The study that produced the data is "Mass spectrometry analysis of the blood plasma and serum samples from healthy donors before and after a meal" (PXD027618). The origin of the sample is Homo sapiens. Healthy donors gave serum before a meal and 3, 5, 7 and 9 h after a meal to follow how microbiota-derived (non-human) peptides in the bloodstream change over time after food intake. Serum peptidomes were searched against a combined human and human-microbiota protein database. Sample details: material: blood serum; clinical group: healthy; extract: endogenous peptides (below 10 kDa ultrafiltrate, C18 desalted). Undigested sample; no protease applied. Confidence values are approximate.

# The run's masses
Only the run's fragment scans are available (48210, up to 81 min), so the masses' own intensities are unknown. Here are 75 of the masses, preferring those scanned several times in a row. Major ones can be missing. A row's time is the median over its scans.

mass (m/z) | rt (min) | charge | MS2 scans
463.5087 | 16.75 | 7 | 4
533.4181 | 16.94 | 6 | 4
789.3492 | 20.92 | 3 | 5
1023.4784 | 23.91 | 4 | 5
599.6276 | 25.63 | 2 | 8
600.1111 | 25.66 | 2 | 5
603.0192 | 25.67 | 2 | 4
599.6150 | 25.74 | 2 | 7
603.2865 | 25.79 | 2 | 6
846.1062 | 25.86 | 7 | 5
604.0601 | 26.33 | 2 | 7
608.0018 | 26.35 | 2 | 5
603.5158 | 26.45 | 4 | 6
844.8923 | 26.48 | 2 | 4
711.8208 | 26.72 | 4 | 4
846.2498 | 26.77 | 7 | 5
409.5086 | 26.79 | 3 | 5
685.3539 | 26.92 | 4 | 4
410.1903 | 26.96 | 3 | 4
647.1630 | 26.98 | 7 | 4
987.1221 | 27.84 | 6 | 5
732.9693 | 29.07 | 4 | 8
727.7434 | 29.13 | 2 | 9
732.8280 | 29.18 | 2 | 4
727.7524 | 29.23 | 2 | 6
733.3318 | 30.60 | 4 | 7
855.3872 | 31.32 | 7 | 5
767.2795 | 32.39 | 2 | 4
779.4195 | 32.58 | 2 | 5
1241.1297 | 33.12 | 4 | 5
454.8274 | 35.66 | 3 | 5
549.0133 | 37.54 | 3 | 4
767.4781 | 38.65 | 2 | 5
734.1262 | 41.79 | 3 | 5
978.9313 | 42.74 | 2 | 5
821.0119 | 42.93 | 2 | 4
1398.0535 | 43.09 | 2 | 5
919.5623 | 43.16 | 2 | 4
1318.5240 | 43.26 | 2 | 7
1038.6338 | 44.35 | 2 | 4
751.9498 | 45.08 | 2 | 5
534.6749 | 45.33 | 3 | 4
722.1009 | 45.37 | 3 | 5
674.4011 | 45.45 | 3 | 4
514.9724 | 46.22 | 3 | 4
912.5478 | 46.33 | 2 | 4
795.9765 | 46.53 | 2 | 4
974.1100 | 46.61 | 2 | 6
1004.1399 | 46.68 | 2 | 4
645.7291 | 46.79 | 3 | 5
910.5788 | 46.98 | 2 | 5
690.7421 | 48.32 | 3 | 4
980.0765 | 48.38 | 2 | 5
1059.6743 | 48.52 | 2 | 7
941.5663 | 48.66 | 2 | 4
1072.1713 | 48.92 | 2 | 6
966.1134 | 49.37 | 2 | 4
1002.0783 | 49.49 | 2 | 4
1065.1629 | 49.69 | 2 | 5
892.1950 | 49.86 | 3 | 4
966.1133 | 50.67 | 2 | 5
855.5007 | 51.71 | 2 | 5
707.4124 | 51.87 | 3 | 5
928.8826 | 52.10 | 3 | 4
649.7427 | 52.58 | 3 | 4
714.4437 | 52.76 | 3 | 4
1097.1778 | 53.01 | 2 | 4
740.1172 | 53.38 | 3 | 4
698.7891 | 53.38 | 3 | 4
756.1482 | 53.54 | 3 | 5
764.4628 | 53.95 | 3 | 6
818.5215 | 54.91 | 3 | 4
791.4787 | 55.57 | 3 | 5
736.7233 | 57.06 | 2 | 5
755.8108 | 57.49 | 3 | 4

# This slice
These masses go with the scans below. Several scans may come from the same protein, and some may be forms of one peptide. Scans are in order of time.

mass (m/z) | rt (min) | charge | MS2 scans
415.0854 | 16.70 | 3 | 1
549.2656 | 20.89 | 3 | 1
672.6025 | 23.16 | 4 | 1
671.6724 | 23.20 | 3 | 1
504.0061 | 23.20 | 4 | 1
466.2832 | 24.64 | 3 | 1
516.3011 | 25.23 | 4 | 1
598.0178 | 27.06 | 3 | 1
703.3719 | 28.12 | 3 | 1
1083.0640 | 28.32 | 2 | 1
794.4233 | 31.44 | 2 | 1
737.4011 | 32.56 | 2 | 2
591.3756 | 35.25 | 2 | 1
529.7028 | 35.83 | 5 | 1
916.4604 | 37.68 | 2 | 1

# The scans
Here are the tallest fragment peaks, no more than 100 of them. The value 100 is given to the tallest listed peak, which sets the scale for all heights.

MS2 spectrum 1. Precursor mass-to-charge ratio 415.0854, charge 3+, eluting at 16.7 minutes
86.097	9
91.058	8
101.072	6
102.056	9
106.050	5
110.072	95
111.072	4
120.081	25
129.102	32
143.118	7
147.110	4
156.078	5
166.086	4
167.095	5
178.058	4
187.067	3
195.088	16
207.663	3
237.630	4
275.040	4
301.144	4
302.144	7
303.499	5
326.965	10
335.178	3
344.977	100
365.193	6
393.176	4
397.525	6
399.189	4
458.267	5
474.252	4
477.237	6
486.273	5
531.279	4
Hits: unidentified

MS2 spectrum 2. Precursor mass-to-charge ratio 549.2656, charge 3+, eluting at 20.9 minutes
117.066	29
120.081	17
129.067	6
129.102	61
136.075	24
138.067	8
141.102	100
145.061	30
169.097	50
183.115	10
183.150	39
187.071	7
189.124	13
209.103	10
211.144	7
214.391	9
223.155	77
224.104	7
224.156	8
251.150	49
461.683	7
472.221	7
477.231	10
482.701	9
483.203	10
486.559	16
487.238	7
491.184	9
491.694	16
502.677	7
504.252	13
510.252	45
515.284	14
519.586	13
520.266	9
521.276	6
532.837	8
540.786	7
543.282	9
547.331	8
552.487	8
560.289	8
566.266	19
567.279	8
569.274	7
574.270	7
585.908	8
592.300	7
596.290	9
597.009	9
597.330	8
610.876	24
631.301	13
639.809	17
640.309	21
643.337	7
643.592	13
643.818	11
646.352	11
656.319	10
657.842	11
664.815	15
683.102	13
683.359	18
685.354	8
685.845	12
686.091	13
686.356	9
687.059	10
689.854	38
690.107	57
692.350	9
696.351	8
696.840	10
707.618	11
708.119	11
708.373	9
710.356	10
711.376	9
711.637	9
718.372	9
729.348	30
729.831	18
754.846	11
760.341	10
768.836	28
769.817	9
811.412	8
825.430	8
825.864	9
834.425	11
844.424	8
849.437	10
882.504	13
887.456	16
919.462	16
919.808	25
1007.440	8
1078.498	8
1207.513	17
Hits: {"HIAEDADRKYEEVA": 0.90}
Source protein: Tropomyosin alpha-1 chain (TPM1, P09493)
Fragment matches: 189.124 (y2) | 251.150 (b2) | 566.266 (b5) | 664.815 (b11^2) | 729.348 (b12^2) | 510.252 (b9-NH3^2) | 223.155 (a2) | 136.075 (Imm-Y)

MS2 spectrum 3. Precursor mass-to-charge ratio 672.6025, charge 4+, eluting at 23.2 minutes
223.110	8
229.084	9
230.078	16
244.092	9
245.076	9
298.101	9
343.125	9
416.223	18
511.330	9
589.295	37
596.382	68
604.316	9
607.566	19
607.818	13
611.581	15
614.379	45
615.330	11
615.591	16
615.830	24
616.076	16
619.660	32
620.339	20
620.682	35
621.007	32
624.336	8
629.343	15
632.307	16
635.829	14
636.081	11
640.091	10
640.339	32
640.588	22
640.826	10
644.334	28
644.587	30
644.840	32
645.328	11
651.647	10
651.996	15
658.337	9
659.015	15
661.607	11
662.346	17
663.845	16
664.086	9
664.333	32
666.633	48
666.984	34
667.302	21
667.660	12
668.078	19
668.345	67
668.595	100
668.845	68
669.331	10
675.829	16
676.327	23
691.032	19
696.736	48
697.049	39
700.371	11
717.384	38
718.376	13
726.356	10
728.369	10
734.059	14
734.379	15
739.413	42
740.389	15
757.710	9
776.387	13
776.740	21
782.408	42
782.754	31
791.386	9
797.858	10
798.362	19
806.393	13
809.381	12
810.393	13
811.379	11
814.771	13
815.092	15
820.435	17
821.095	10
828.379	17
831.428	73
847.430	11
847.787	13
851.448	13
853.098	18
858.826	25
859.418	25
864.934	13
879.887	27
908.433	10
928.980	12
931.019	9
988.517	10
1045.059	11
Hits: {"(ac)-ADNEKLDNQRLKNFKNKGRDLE": 0.90}
Source protein: Importin subunit alpha-3 (KPNA4, O00629)
Fragment matches: 589.295 (y5) | 717.384 (y6) | 831.428 (y7) | 416.223 (y7^2) | 620.682 (y15^3) | 659.015 (y16^3) | 739.413 (y18^3) | 820.435 (y20^3) | 229.084 (b2) | 343.125 (b3) | 828.379 (b7) | 734.379 (b12^2) | 864.934 (b14^2) | 928.980 (b15^2) | 619.660 (b15^3) | 700.371 (b17^3) | 782.408 (b13-H2O^2) | 668.345 (p-NH3^4) | 668.595 (p-NH3^4+i) | 668.845 (p-NH3^4+2i)

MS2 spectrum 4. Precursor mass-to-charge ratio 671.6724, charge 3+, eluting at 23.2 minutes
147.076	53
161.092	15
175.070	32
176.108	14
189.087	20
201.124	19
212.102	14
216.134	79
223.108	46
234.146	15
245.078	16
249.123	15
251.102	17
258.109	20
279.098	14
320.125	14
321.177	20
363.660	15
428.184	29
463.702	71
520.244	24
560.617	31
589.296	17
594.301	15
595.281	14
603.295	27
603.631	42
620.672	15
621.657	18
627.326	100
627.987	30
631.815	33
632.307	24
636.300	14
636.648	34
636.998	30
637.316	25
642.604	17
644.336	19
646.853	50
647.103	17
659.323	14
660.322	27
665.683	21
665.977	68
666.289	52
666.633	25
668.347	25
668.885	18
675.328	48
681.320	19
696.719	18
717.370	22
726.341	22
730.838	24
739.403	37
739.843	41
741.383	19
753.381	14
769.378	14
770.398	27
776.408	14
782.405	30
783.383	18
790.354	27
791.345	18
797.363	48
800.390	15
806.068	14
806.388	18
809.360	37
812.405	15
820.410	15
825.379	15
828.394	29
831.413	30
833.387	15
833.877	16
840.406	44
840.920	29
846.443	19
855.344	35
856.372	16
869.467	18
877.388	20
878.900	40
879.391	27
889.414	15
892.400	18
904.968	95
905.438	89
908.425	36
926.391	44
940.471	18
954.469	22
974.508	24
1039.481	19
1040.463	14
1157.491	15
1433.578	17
Hits: {"SHRESEEALQKRLDEVS": 0.90}
Source protein: Ribosome-binding protein 1 (RRBP1, Q9P2E9)
Fragment matches: 974.508 (y8) | 363.660 (b6^2) | 855.344 (b7) | 428.184 (b7^2) | 926.391 (b8) | 463.702 (b8^2) | 1039.481 (b9) | 520.244 (b9^2) | 954.469 (b16^2) | 717.370 (b12-H2O^2) | 831.413 (b14-H2O^2)

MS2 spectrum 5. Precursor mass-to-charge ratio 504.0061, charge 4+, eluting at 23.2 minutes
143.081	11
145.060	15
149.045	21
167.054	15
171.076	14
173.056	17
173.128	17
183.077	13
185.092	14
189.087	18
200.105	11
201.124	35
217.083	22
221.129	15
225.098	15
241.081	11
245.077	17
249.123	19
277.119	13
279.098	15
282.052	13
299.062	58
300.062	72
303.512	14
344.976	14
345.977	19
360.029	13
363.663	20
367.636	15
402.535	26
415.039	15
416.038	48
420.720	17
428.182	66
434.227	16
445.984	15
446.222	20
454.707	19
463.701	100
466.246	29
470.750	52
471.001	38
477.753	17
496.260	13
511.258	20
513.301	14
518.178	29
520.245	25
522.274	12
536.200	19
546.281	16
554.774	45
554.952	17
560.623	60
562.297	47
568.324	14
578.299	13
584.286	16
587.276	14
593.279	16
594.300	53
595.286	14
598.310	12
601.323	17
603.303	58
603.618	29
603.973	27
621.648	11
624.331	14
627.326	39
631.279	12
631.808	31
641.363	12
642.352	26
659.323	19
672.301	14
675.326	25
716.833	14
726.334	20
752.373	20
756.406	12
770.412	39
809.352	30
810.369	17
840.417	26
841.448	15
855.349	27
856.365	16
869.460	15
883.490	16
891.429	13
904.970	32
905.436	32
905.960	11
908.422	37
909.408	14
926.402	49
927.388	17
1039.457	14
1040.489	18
The same neutral mass as scan 4, in a different charge state and at about the same time. Shared peaks include scan 4's b6^2, b7, b7^2, b8, b8^2 and b9^2.
Hits: {"SHRESEEALQKRLDEVS": 0.99}
Source protein: Ribosome-binding protein 1 (RRBP1, Q9P2E9)
Fragment matches: 752.373 (y13^2) | 225.098 (b2) | 363.663 (b6^2) | 855.349 (b7) | 428.182 (b7^2) | 926.402 (b8) | 463.701 (b8^2) | 520.245 (b9^2) | 522.274 (b13^3) | 840.417 (b14^2) | 560.623 (b14^3)

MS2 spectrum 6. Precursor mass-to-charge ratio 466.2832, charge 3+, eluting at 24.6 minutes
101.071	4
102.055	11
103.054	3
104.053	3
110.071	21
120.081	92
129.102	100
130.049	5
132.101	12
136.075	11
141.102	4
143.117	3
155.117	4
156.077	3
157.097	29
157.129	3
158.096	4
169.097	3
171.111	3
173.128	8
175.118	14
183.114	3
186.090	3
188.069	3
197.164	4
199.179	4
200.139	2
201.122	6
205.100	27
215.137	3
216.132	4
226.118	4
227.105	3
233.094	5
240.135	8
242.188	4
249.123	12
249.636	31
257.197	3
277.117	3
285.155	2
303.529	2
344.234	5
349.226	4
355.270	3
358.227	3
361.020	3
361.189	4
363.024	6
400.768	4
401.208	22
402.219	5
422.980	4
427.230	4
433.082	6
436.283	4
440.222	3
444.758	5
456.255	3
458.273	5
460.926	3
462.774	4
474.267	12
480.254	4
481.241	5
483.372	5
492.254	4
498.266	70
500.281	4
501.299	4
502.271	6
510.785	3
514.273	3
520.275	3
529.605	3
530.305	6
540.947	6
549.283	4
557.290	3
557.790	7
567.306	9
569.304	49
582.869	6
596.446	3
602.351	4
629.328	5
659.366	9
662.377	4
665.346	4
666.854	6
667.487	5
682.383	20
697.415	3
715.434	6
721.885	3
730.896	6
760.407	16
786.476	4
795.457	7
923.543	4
Hits: {"TMKIKIIAPPER": 0.99}
Source protein: Actin, cytoplasmic 2 (ACTG1, P63261) (or a close relative)
Fragment matches: 175.118 (y1) | 401.208 (y3) | 498.266 (y4) | 249.636 (y4^2) | 569.304 (y5) | 285.155 (y5^2) | 682.383 (y6) | 795.457 (y7) | 923.543 (y8) | 582.869 (y10^2) | 233.094 (b2) | 361.189 (b3) | 474.267 (b4) | 715.434 (b6) | 358.227 (b6^2) | 480.254 (y4-H2O) | 481.241 (y4-NH3) | 665.346 (y6-NH3) | 456.255 (b4-H2O) | 349.226 (b6-H2O^2) | 205.100 (a2) | 355.270 (int. IKI) | 102.055 (Imm-E) | 104.053 (Imm-M)

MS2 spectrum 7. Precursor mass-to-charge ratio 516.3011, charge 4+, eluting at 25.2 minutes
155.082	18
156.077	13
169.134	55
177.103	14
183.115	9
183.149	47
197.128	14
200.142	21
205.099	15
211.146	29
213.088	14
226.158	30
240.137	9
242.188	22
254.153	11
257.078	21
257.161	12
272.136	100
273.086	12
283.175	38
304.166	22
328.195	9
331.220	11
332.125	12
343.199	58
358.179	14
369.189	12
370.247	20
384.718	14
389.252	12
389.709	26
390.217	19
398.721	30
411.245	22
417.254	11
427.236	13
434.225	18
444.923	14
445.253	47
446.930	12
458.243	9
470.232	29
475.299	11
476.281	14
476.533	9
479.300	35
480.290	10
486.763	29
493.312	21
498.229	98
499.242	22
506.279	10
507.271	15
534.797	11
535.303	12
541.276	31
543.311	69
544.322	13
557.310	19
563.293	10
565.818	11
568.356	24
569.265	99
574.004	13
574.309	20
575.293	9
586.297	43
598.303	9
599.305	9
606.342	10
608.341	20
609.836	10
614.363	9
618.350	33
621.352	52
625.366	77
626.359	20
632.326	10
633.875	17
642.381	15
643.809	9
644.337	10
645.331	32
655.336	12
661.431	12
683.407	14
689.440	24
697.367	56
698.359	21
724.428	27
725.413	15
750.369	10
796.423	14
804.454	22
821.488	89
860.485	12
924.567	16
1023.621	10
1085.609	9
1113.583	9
Hits: {"RDPEAKVGFLKPVGPKPIN": 0.99}
Source protein: FYN-binding protein 1 (FYB1, O15117)
Fragment matches: 343.199 (y3) | 568.356 (y5) | 625.366 (y6) | 724.428 (y7) | 821.488 (y8) | 411.245 (y8^2) | 475.299 (y9^2) | 633.875 (y12^2) | 683.407 (y13^2) | 272.136 (b2) | 369.189 (b3) | 498.229 (b4) | 569.265 (b5) | 697.367 (b6) | 796.423 (b7) | 398.721 (b7^2) | 427.236 (b8^2) | 557.310 (b10^2) | 621.352 (b11^2) | 446.930 (b12^3) | 860.485 (b16^2) | 574.004 (b16^3) | 606.342 (b17^3) | 608.341 (y6-NH3) | 804.454 (y8-NH3) | 389.709 (b7-H2O^2) | 541.276 (a5) | 155.082 (int. GP) | 169.134 (int. PV-CO) | 177.103 (int. GF-CO) | 183.149 (int. PI-CO) | 197.128 (int. PV) | 205.099 (int. GF) | 211.146 (int. PI) | 213.088 (int. DP) | 242.188 (int. LK) | 254.153 (int. PVG) | 283.175 (int. GPK) | 304.166 (int. VGF) | 389.252 (int. FLK) | 479.300 (int. PVGPK)

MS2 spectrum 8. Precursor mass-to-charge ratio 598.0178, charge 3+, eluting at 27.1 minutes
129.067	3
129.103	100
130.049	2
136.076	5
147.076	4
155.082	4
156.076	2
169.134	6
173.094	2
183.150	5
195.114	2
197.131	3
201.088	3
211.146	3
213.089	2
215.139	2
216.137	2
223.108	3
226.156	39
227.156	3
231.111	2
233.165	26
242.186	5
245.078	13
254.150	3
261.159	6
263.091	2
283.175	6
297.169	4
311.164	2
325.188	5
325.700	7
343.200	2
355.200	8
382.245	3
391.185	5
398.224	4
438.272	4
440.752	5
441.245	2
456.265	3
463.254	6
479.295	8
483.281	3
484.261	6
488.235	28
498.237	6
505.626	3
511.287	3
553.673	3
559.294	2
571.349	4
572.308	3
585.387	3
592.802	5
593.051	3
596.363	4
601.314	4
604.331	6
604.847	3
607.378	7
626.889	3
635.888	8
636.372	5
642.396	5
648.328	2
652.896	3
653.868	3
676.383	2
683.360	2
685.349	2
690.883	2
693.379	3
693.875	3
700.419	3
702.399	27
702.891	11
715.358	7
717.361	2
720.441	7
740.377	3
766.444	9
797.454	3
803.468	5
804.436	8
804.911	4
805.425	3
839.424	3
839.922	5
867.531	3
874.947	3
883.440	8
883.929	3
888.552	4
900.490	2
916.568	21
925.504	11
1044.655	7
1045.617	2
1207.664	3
Hits: {"FLKPVGPKPINLPKED": 0.99}
Source protein: FYN-binding protein 1 (FYB1, O15117)
Fragment matches: 263.091 (y2) | 391.185 (y3) | 488.235 (y4) | 601.314 (y5) | 715.358 (y6) | 925.504 (y8) | 463.254 (y8^2) | 1207.664 (y11) | 604.331 (y11^2) | 653.868 (y12^2) | 702.399 (y13^2) | 766.444 (y14^2) | 261.159 (b2) | 585.387 (b5) | 642.396 (b6) | 867.531 (b8) | 596.363 (b11^2) | 652.896 (b12^2) | 245.078 (y2-H2O) | 693.875 (y13-NH3^2) | 233.165 (a2) | 254.150 (int. PVG) | 283.175 (int. GPK) | 325.188 (int. PIN) | 382.245 (int. KPVG) | 438.272 (int. PINL) | 479.295 (int. PVGPK)

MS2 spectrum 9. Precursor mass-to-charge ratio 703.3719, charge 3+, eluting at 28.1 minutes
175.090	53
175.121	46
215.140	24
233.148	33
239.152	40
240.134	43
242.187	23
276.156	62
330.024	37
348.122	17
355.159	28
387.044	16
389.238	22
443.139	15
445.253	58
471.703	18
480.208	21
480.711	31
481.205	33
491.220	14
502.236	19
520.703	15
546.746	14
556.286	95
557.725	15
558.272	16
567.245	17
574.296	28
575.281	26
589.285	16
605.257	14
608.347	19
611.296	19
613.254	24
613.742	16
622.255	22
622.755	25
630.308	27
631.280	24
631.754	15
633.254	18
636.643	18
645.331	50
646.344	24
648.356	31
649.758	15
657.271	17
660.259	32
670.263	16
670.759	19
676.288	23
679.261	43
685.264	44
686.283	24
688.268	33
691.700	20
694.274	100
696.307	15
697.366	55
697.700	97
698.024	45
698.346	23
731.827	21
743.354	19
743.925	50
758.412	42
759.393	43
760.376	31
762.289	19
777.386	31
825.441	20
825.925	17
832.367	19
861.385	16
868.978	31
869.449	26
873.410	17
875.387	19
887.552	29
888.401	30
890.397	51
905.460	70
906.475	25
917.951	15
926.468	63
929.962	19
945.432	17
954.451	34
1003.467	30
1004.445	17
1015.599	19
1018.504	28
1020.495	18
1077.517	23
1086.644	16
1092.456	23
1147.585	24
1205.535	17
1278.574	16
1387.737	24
Hits: {"QKDSYVGDEAQSKRGILTL": 0.99}
Source protein: Actin, cytoplasmic 2 (ACTG1, P63261) (or a close relative)
Fragment matches: 233.148 (y2) | 887.552 (y8) | 1015.599 (y9) | 1086.644 (y10) | 608.347 (y11^2) | 1387.737 (y13) | 743.925 (y14^2) | 825.441 (y15^2) | 868.978 (y16^2) | 926.468 (y17^2) | 215.140 (y2-H2O) | 917.951 (y17-NH3^2) | 239.152 (b2-H2O) | 240.134 (b2-NH3) | 355.159 (b3-NH3) | 605.257 (b5-NH3) | 760.376 (b7-H2O) | 875.387 (b8-H2O) | 1004.445 (b9-H2O) | 873.410 (b16-NH3^2) | 929.962 (b17-NH3^2) | 697.366 (p-H2O^3) | 697.700 (p-NH3^3)

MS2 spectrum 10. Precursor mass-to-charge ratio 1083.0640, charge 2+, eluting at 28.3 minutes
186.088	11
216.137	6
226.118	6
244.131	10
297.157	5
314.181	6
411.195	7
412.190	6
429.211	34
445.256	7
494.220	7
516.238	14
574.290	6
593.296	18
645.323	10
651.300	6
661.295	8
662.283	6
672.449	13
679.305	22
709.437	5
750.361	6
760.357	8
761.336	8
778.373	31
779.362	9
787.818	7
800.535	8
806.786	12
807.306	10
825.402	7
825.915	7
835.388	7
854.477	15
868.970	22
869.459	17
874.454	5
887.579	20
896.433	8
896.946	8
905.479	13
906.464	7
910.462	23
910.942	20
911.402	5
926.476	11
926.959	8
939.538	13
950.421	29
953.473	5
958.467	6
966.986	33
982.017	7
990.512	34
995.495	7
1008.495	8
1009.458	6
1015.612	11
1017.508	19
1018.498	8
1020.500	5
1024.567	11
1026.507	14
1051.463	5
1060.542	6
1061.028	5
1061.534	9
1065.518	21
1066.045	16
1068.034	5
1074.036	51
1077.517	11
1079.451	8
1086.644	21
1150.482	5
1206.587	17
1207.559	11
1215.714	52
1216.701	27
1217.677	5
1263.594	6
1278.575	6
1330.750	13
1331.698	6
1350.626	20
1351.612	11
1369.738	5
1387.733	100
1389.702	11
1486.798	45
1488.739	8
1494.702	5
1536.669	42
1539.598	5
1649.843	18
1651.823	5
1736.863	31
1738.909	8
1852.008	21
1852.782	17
Relative to scan 9, this peptide measures about 57.02 Da heavier. The peaks in common include that scan's y9, y10, y13, y16^2 and y17^2.
Hits: {"GQKDSYVGDEAQSKRGILTL": 0.99}
Source protein: Actin, cytoplasmic 2 (ACTG1, P63261) (or a close relative)
Fragment matches: 672.449 (y6) | 800.535 (y7) | 887.579 (y8) | 1015.612 (y9) | 1086.644 (y10) | 1215.714 (y11) | 1330.750 (y12) | 1387.733 (y13) | 1486.798 (y14) | 868.970 (y16^2) | 926.476 (y17^2) | 990.512 (y18^2) | 186.088 (b2) | 314.181 (b3) | 429.211 (b4) | 516.238 (b5) | 679.305 (b6) | 778.373 (b7) | 835.388 (b8) | 950.421 (b9) | 1079.451 (b10) | 1150.482 (b11) | 1278.575 (b12) | 825.402 (b15^2) | 910.462 (b17^2) | 966.986 (b18^2) | 1017.508 (b19^2) | 1369.738 (y13-H2O) | 982.017 (y18-NH3^2) | 297.157 (b3-NH3) | 411.195 (b4-H2O) | 412.190 (b4-NH3) | 661.295 (b6-H2O) | 662.283 (b6-NH3) | 760.357 (b7-H2O) | 761.336 (b7-NH3) | 958.467 (b18-NH3^2) | 1008.495 (b19-H2O^2) | 1051.463 (a10) | 244.131 (int. KD)

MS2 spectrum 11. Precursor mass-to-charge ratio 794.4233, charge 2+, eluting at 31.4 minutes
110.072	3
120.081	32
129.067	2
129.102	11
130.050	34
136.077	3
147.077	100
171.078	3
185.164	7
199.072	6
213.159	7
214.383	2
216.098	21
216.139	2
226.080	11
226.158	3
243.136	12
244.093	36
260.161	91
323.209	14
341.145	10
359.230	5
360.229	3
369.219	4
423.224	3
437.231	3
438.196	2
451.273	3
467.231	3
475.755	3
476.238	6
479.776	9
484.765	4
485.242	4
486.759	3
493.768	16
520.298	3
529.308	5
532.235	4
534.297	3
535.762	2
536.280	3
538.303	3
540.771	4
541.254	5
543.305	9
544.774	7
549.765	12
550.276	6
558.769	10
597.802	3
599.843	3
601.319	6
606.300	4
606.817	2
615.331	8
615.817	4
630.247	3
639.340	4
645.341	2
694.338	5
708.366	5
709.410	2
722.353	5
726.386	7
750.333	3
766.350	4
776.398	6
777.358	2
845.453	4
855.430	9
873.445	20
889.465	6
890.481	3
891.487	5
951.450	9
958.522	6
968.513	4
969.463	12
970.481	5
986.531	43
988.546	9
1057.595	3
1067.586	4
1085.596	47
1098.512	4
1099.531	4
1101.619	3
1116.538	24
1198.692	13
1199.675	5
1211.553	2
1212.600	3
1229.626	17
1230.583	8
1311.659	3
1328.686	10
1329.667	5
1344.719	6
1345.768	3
Hits: {"NEPPKQSTSFLVLQ": 0.99}
Source protein: PDZ and LIM domain protein 1 (PDLIM1, O00151)
Fragment matches: 147.077 (y1) | 260.161 (y2) | 359.230 (y3) | 244.093 (b2) | 341.145 (b3) | 438.196 (b4) | 969.463 (b9) | 485.242 (b9^2) | 1116.538 (b10) | 558.769 (b10^2) | 1229.626 (b11) | 1328.686 (b12) | 129.067 (y1-H2O) | 130.050 (y1-NH3) | 243.136 (y2-NH3) | 226.080 (b2-H2O) | 951.450 (b9-H2O) | 476.238 (b9-H2O^2) | 1098.512 (b10-H2O) | 549.765 (b10-H2O^2) | 1212.600 (b11-NH3) | 606.300 (b11-H2O^2) | 1311.659 (b12-NH3) | 216.098 (a2) | 185.164 (int. LV-CO) | 213.159 (int. LV) | 226.158 (int. PK) | 323.209 (int. PPK) | 360.229 (int. FLV) | 538.303 (int. PPKQS) | 120.081 (Imm-F)

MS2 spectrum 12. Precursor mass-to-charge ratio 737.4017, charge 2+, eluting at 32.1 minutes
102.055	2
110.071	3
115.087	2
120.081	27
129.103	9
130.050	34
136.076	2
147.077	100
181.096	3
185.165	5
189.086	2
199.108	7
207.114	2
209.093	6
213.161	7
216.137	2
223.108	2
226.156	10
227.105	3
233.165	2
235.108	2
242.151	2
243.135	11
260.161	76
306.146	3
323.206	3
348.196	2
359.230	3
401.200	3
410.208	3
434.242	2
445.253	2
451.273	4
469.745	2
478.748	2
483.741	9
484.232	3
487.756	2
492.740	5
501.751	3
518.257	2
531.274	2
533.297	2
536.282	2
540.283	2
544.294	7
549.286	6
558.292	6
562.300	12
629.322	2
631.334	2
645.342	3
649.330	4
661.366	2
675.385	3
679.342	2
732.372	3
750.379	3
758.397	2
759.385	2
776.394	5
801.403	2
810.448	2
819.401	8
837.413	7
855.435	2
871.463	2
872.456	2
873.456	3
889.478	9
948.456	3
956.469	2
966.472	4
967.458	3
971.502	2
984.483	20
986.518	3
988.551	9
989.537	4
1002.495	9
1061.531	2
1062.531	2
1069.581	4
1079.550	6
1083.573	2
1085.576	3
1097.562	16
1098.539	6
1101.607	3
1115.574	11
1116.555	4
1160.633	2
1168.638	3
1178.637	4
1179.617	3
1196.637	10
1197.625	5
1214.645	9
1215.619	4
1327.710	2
Against scan 11, the neutral mass is about 114.04 Da lighter. Shared peaks include scan 11's y1, y2 and y3. Shifted by that mass, divided by the ion's charge: scan 11's b3 to 227.105 (b2 here), b9 to 855.435 (b8 here), b10 to 1002.495 (b9 here), b10^2 to 501.751 (b9^2 here), b11 to 1115.574 (b10 here).
Hits: {"EPPKQSTSFLVLQ": 0.99}
Source protein: PDZ and LIM domain protein 1 (PDLIM1, O00151)
Fragment matches: 147.077 (y1) | 260.161 (y2) | 359.230 (y3) | 227.105 (b2) | 855.435 (b8) | 1002.495 (b9) | 501.751 (b9^2) | 1115.574 (b10) | 558.292 (b10^2) | 1214.645 (b11) | 1327.710 (b12) | 130.050 (y1-NH3) | 242.151 (y2-H2O) | 243.135 (y2-NH3) | 209.093 (b2-H2O) | 306.146 (b3-H2O) | 434.242 (b4-H2O) | 562.300 (b5-H2O) | 649.330 (b6-H2O) | 750.379 (b7-H2O) | 837.413 (b8-H2O) | 984.483 (b9-H2O) | 492.740 (b9-H2O^2) | 1097.562 (b10-H2O) | 1098.539 (b10-NH3) | 549.286 (b10-H2O^2) | 1196.637 (b11-H2O) | 1197.625 (b11-NH3) | 102.055 (a1) | 199.108 (a2) | 185.165 (int. LV-CO) | 189.086 (int. ST) | 207.114 (int. SF-CO) | 213.161 (int. LV) | 226.156 (int. PK) | 235.108 (int. SF) | 348.196 (int. SFL) | 120.081 (Imm-F)

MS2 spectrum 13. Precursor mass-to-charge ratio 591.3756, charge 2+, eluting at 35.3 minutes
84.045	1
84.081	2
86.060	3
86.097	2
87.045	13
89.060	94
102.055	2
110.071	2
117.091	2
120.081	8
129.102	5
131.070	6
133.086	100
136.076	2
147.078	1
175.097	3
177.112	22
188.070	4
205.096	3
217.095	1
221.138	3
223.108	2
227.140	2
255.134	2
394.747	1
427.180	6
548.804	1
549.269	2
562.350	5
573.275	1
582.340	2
Hits: no peptide assigned

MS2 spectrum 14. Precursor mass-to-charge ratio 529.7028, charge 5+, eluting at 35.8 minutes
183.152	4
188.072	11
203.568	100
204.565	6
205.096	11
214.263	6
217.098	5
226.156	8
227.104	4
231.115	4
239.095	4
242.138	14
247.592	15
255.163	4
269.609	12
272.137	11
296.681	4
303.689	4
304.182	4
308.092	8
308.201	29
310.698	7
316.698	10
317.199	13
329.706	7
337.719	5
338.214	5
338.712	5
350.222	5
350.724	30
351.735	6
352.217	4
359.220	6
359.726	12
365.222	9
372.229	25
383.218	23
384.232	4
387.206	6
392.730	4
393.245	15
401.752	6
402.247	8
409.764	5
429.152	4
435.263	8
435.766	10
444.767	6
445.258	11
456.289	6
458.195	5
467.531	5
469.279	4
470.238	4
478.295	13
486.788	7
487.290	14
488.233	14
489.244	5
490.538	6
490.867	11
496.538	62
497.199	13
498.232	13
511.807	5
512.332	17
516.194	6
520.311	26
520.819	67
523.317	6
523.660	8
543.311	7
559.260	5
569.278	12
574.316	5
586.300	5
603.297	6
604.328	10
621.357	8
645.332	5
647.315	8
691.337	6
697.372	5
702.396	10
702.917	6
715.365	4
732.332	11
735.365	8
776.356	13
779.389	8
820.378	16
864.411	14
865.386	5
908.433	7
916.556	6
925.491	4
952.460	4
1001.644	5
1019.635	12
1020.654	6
Relative to scan 7, this peptide measures about 582.30 Da heavier. Shared peaks include that scan's b2, b4, b5, b6 and b11^2. Shifted by that mass, divided by the ion's charge: scan 7's y3 to 925.491 (y8 here), y8^2 to 702.396 (y13^2 here).
Hits: {"RDPEAKVGFLKPVGPKPINLPKED": 0.90}
Source protein: FYN-binding protein 1 (FYB1, O15117)
Fragment matches: 488.233 (y4) | 715.365 (y6) | 925.491 (y8) | 604.328 (y11^2) | 702.396 (y13^2) | 272.137 (b2) | 498.232 (b4) | 569.278 (b5) | 697.372 (b6) | 621.357 (b11^2) | 470.238 (a4)

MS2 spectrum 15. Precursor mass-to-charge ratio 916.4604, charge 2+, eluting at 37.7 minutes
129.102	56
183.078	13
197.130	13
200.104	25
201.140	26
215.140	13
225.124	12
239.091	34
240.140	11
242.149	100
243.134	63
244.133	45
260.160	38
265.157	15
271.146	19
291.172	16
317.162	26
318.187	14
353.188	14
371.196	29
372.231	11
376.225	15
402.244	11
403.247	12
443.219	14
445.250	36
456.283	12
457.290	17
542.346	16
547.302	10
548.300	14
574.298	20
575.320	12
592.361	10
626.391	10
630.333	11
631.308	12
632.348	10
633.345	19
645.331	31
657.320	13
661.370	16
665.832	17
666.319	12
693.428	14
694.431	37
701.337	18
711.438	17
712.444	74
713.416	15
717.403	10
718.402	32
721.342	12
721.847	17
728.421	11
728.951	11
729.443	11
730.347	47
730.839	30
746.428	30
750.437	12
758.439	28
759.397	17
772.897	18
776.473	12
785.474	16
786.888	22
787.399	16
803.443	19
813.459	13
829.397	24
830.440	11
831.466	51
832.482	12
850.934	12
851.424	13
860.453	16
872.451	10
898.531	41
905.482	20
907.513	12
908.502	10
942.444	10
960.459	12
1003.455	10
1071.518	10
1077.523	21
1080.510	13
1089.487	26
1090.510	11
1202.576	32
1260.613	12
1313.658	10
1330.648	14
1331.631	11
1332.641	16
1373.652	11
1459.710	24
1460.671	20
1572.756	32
Hits: {"AQKDEEKMEIQEIQL": 0.99}
Source protein: Tropomyosin alpha-1 chain (TPM1, P09493)
Fragment matches: 260.160 (y2) | 200.104 (b2) | 443.219 (b4) | 829.397 (b7) | 960.459 (b8) | 1089.487 (b9) | 1202.576 (b10) | 1330.648 (b11) | 665.832 (b11^2) | 730.347 (b12^2) | 1572.756 (b13) | 786.888 (b13^2) | 242.149 (y2-H2O) | 243.134 (y2-NH3) | 183.078 (b2-NH3) | 942.444 (b8-H2O) | 721.342 (b12-H2O^2) | 721.847 (b12-H2O^2+i)

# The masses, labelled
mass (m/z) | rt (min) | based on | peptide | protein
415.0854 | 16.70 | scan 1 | unlabelled | -
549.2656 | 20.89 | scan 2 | HIAEDADRKYEEVA | TPM1
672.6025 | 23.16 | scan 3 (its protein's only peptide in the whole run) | (ac)-ADNEKLDNQRLKNFKNKGRDLE | KPNA4 (rests on one peptide)
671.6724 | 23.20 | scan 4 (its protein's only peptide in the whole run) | SHRESEEALQKRLDEVS | RRBP1 (rests on one peptide)
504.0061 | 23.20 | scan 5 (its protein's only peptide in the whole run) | SHRESEEALQKRLDEVS | RRBP1 (rests on one peptide)
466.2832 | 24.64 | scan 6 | TMKIKIIAPPER | ACTG1 (or a close relative)
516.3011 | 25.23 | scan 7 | RDPEAKVGFLKPVGPKPIN | FYB1
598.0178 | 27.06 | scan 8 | FLKPVGPKPINLPKED | FYB1
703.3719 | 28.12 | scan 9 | QKDSYVGDEAQSKRGILTL | ACTG1 (or a close relative)
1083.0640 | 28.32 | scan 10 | GQKDSYVGDEAQSKRGILTL | ACTG1 (or a close relative)
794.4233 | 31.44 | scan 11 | NEPPKQSTSFLVLQ | PDLIM1
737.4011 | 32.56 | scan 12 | EPPKQSTSFLVLQ | PDLIM1
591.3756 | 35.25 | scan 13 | unlabelled | -
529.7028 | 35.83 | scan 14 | RDPEAKVGFLKPVGPKPINLPKED | FYB1
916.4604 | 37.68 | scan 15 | AQKDEEKMEIQEIQL | TPM1

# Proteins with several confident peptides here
- Scans 2 and 15: 2 peptides of Tropomyosin alpha-1 chain (TPM1, P09493). These scans cover residues 134-148 and 153-166 of its 284 residues.
- Scans 6, 9 and 10: 3 peptides of Actin, cytoplasmic 2 (ACTG1, P63261). These scans cover residues 48-67 and 324-335 of its 375 residues. Each could also come from a close relative.
- Scans 7, 8 and 14: 3 peptides of FYN-binding protein 1 (FYB1, O15117). These scans cover residues 101-124 of its 783 residues.
- Scans 11 and 12: 2 peptides of PDZ and LIM domain protein 1 (PDLIM1, O00151). These scans cover residues 207-220 of its 329 residues.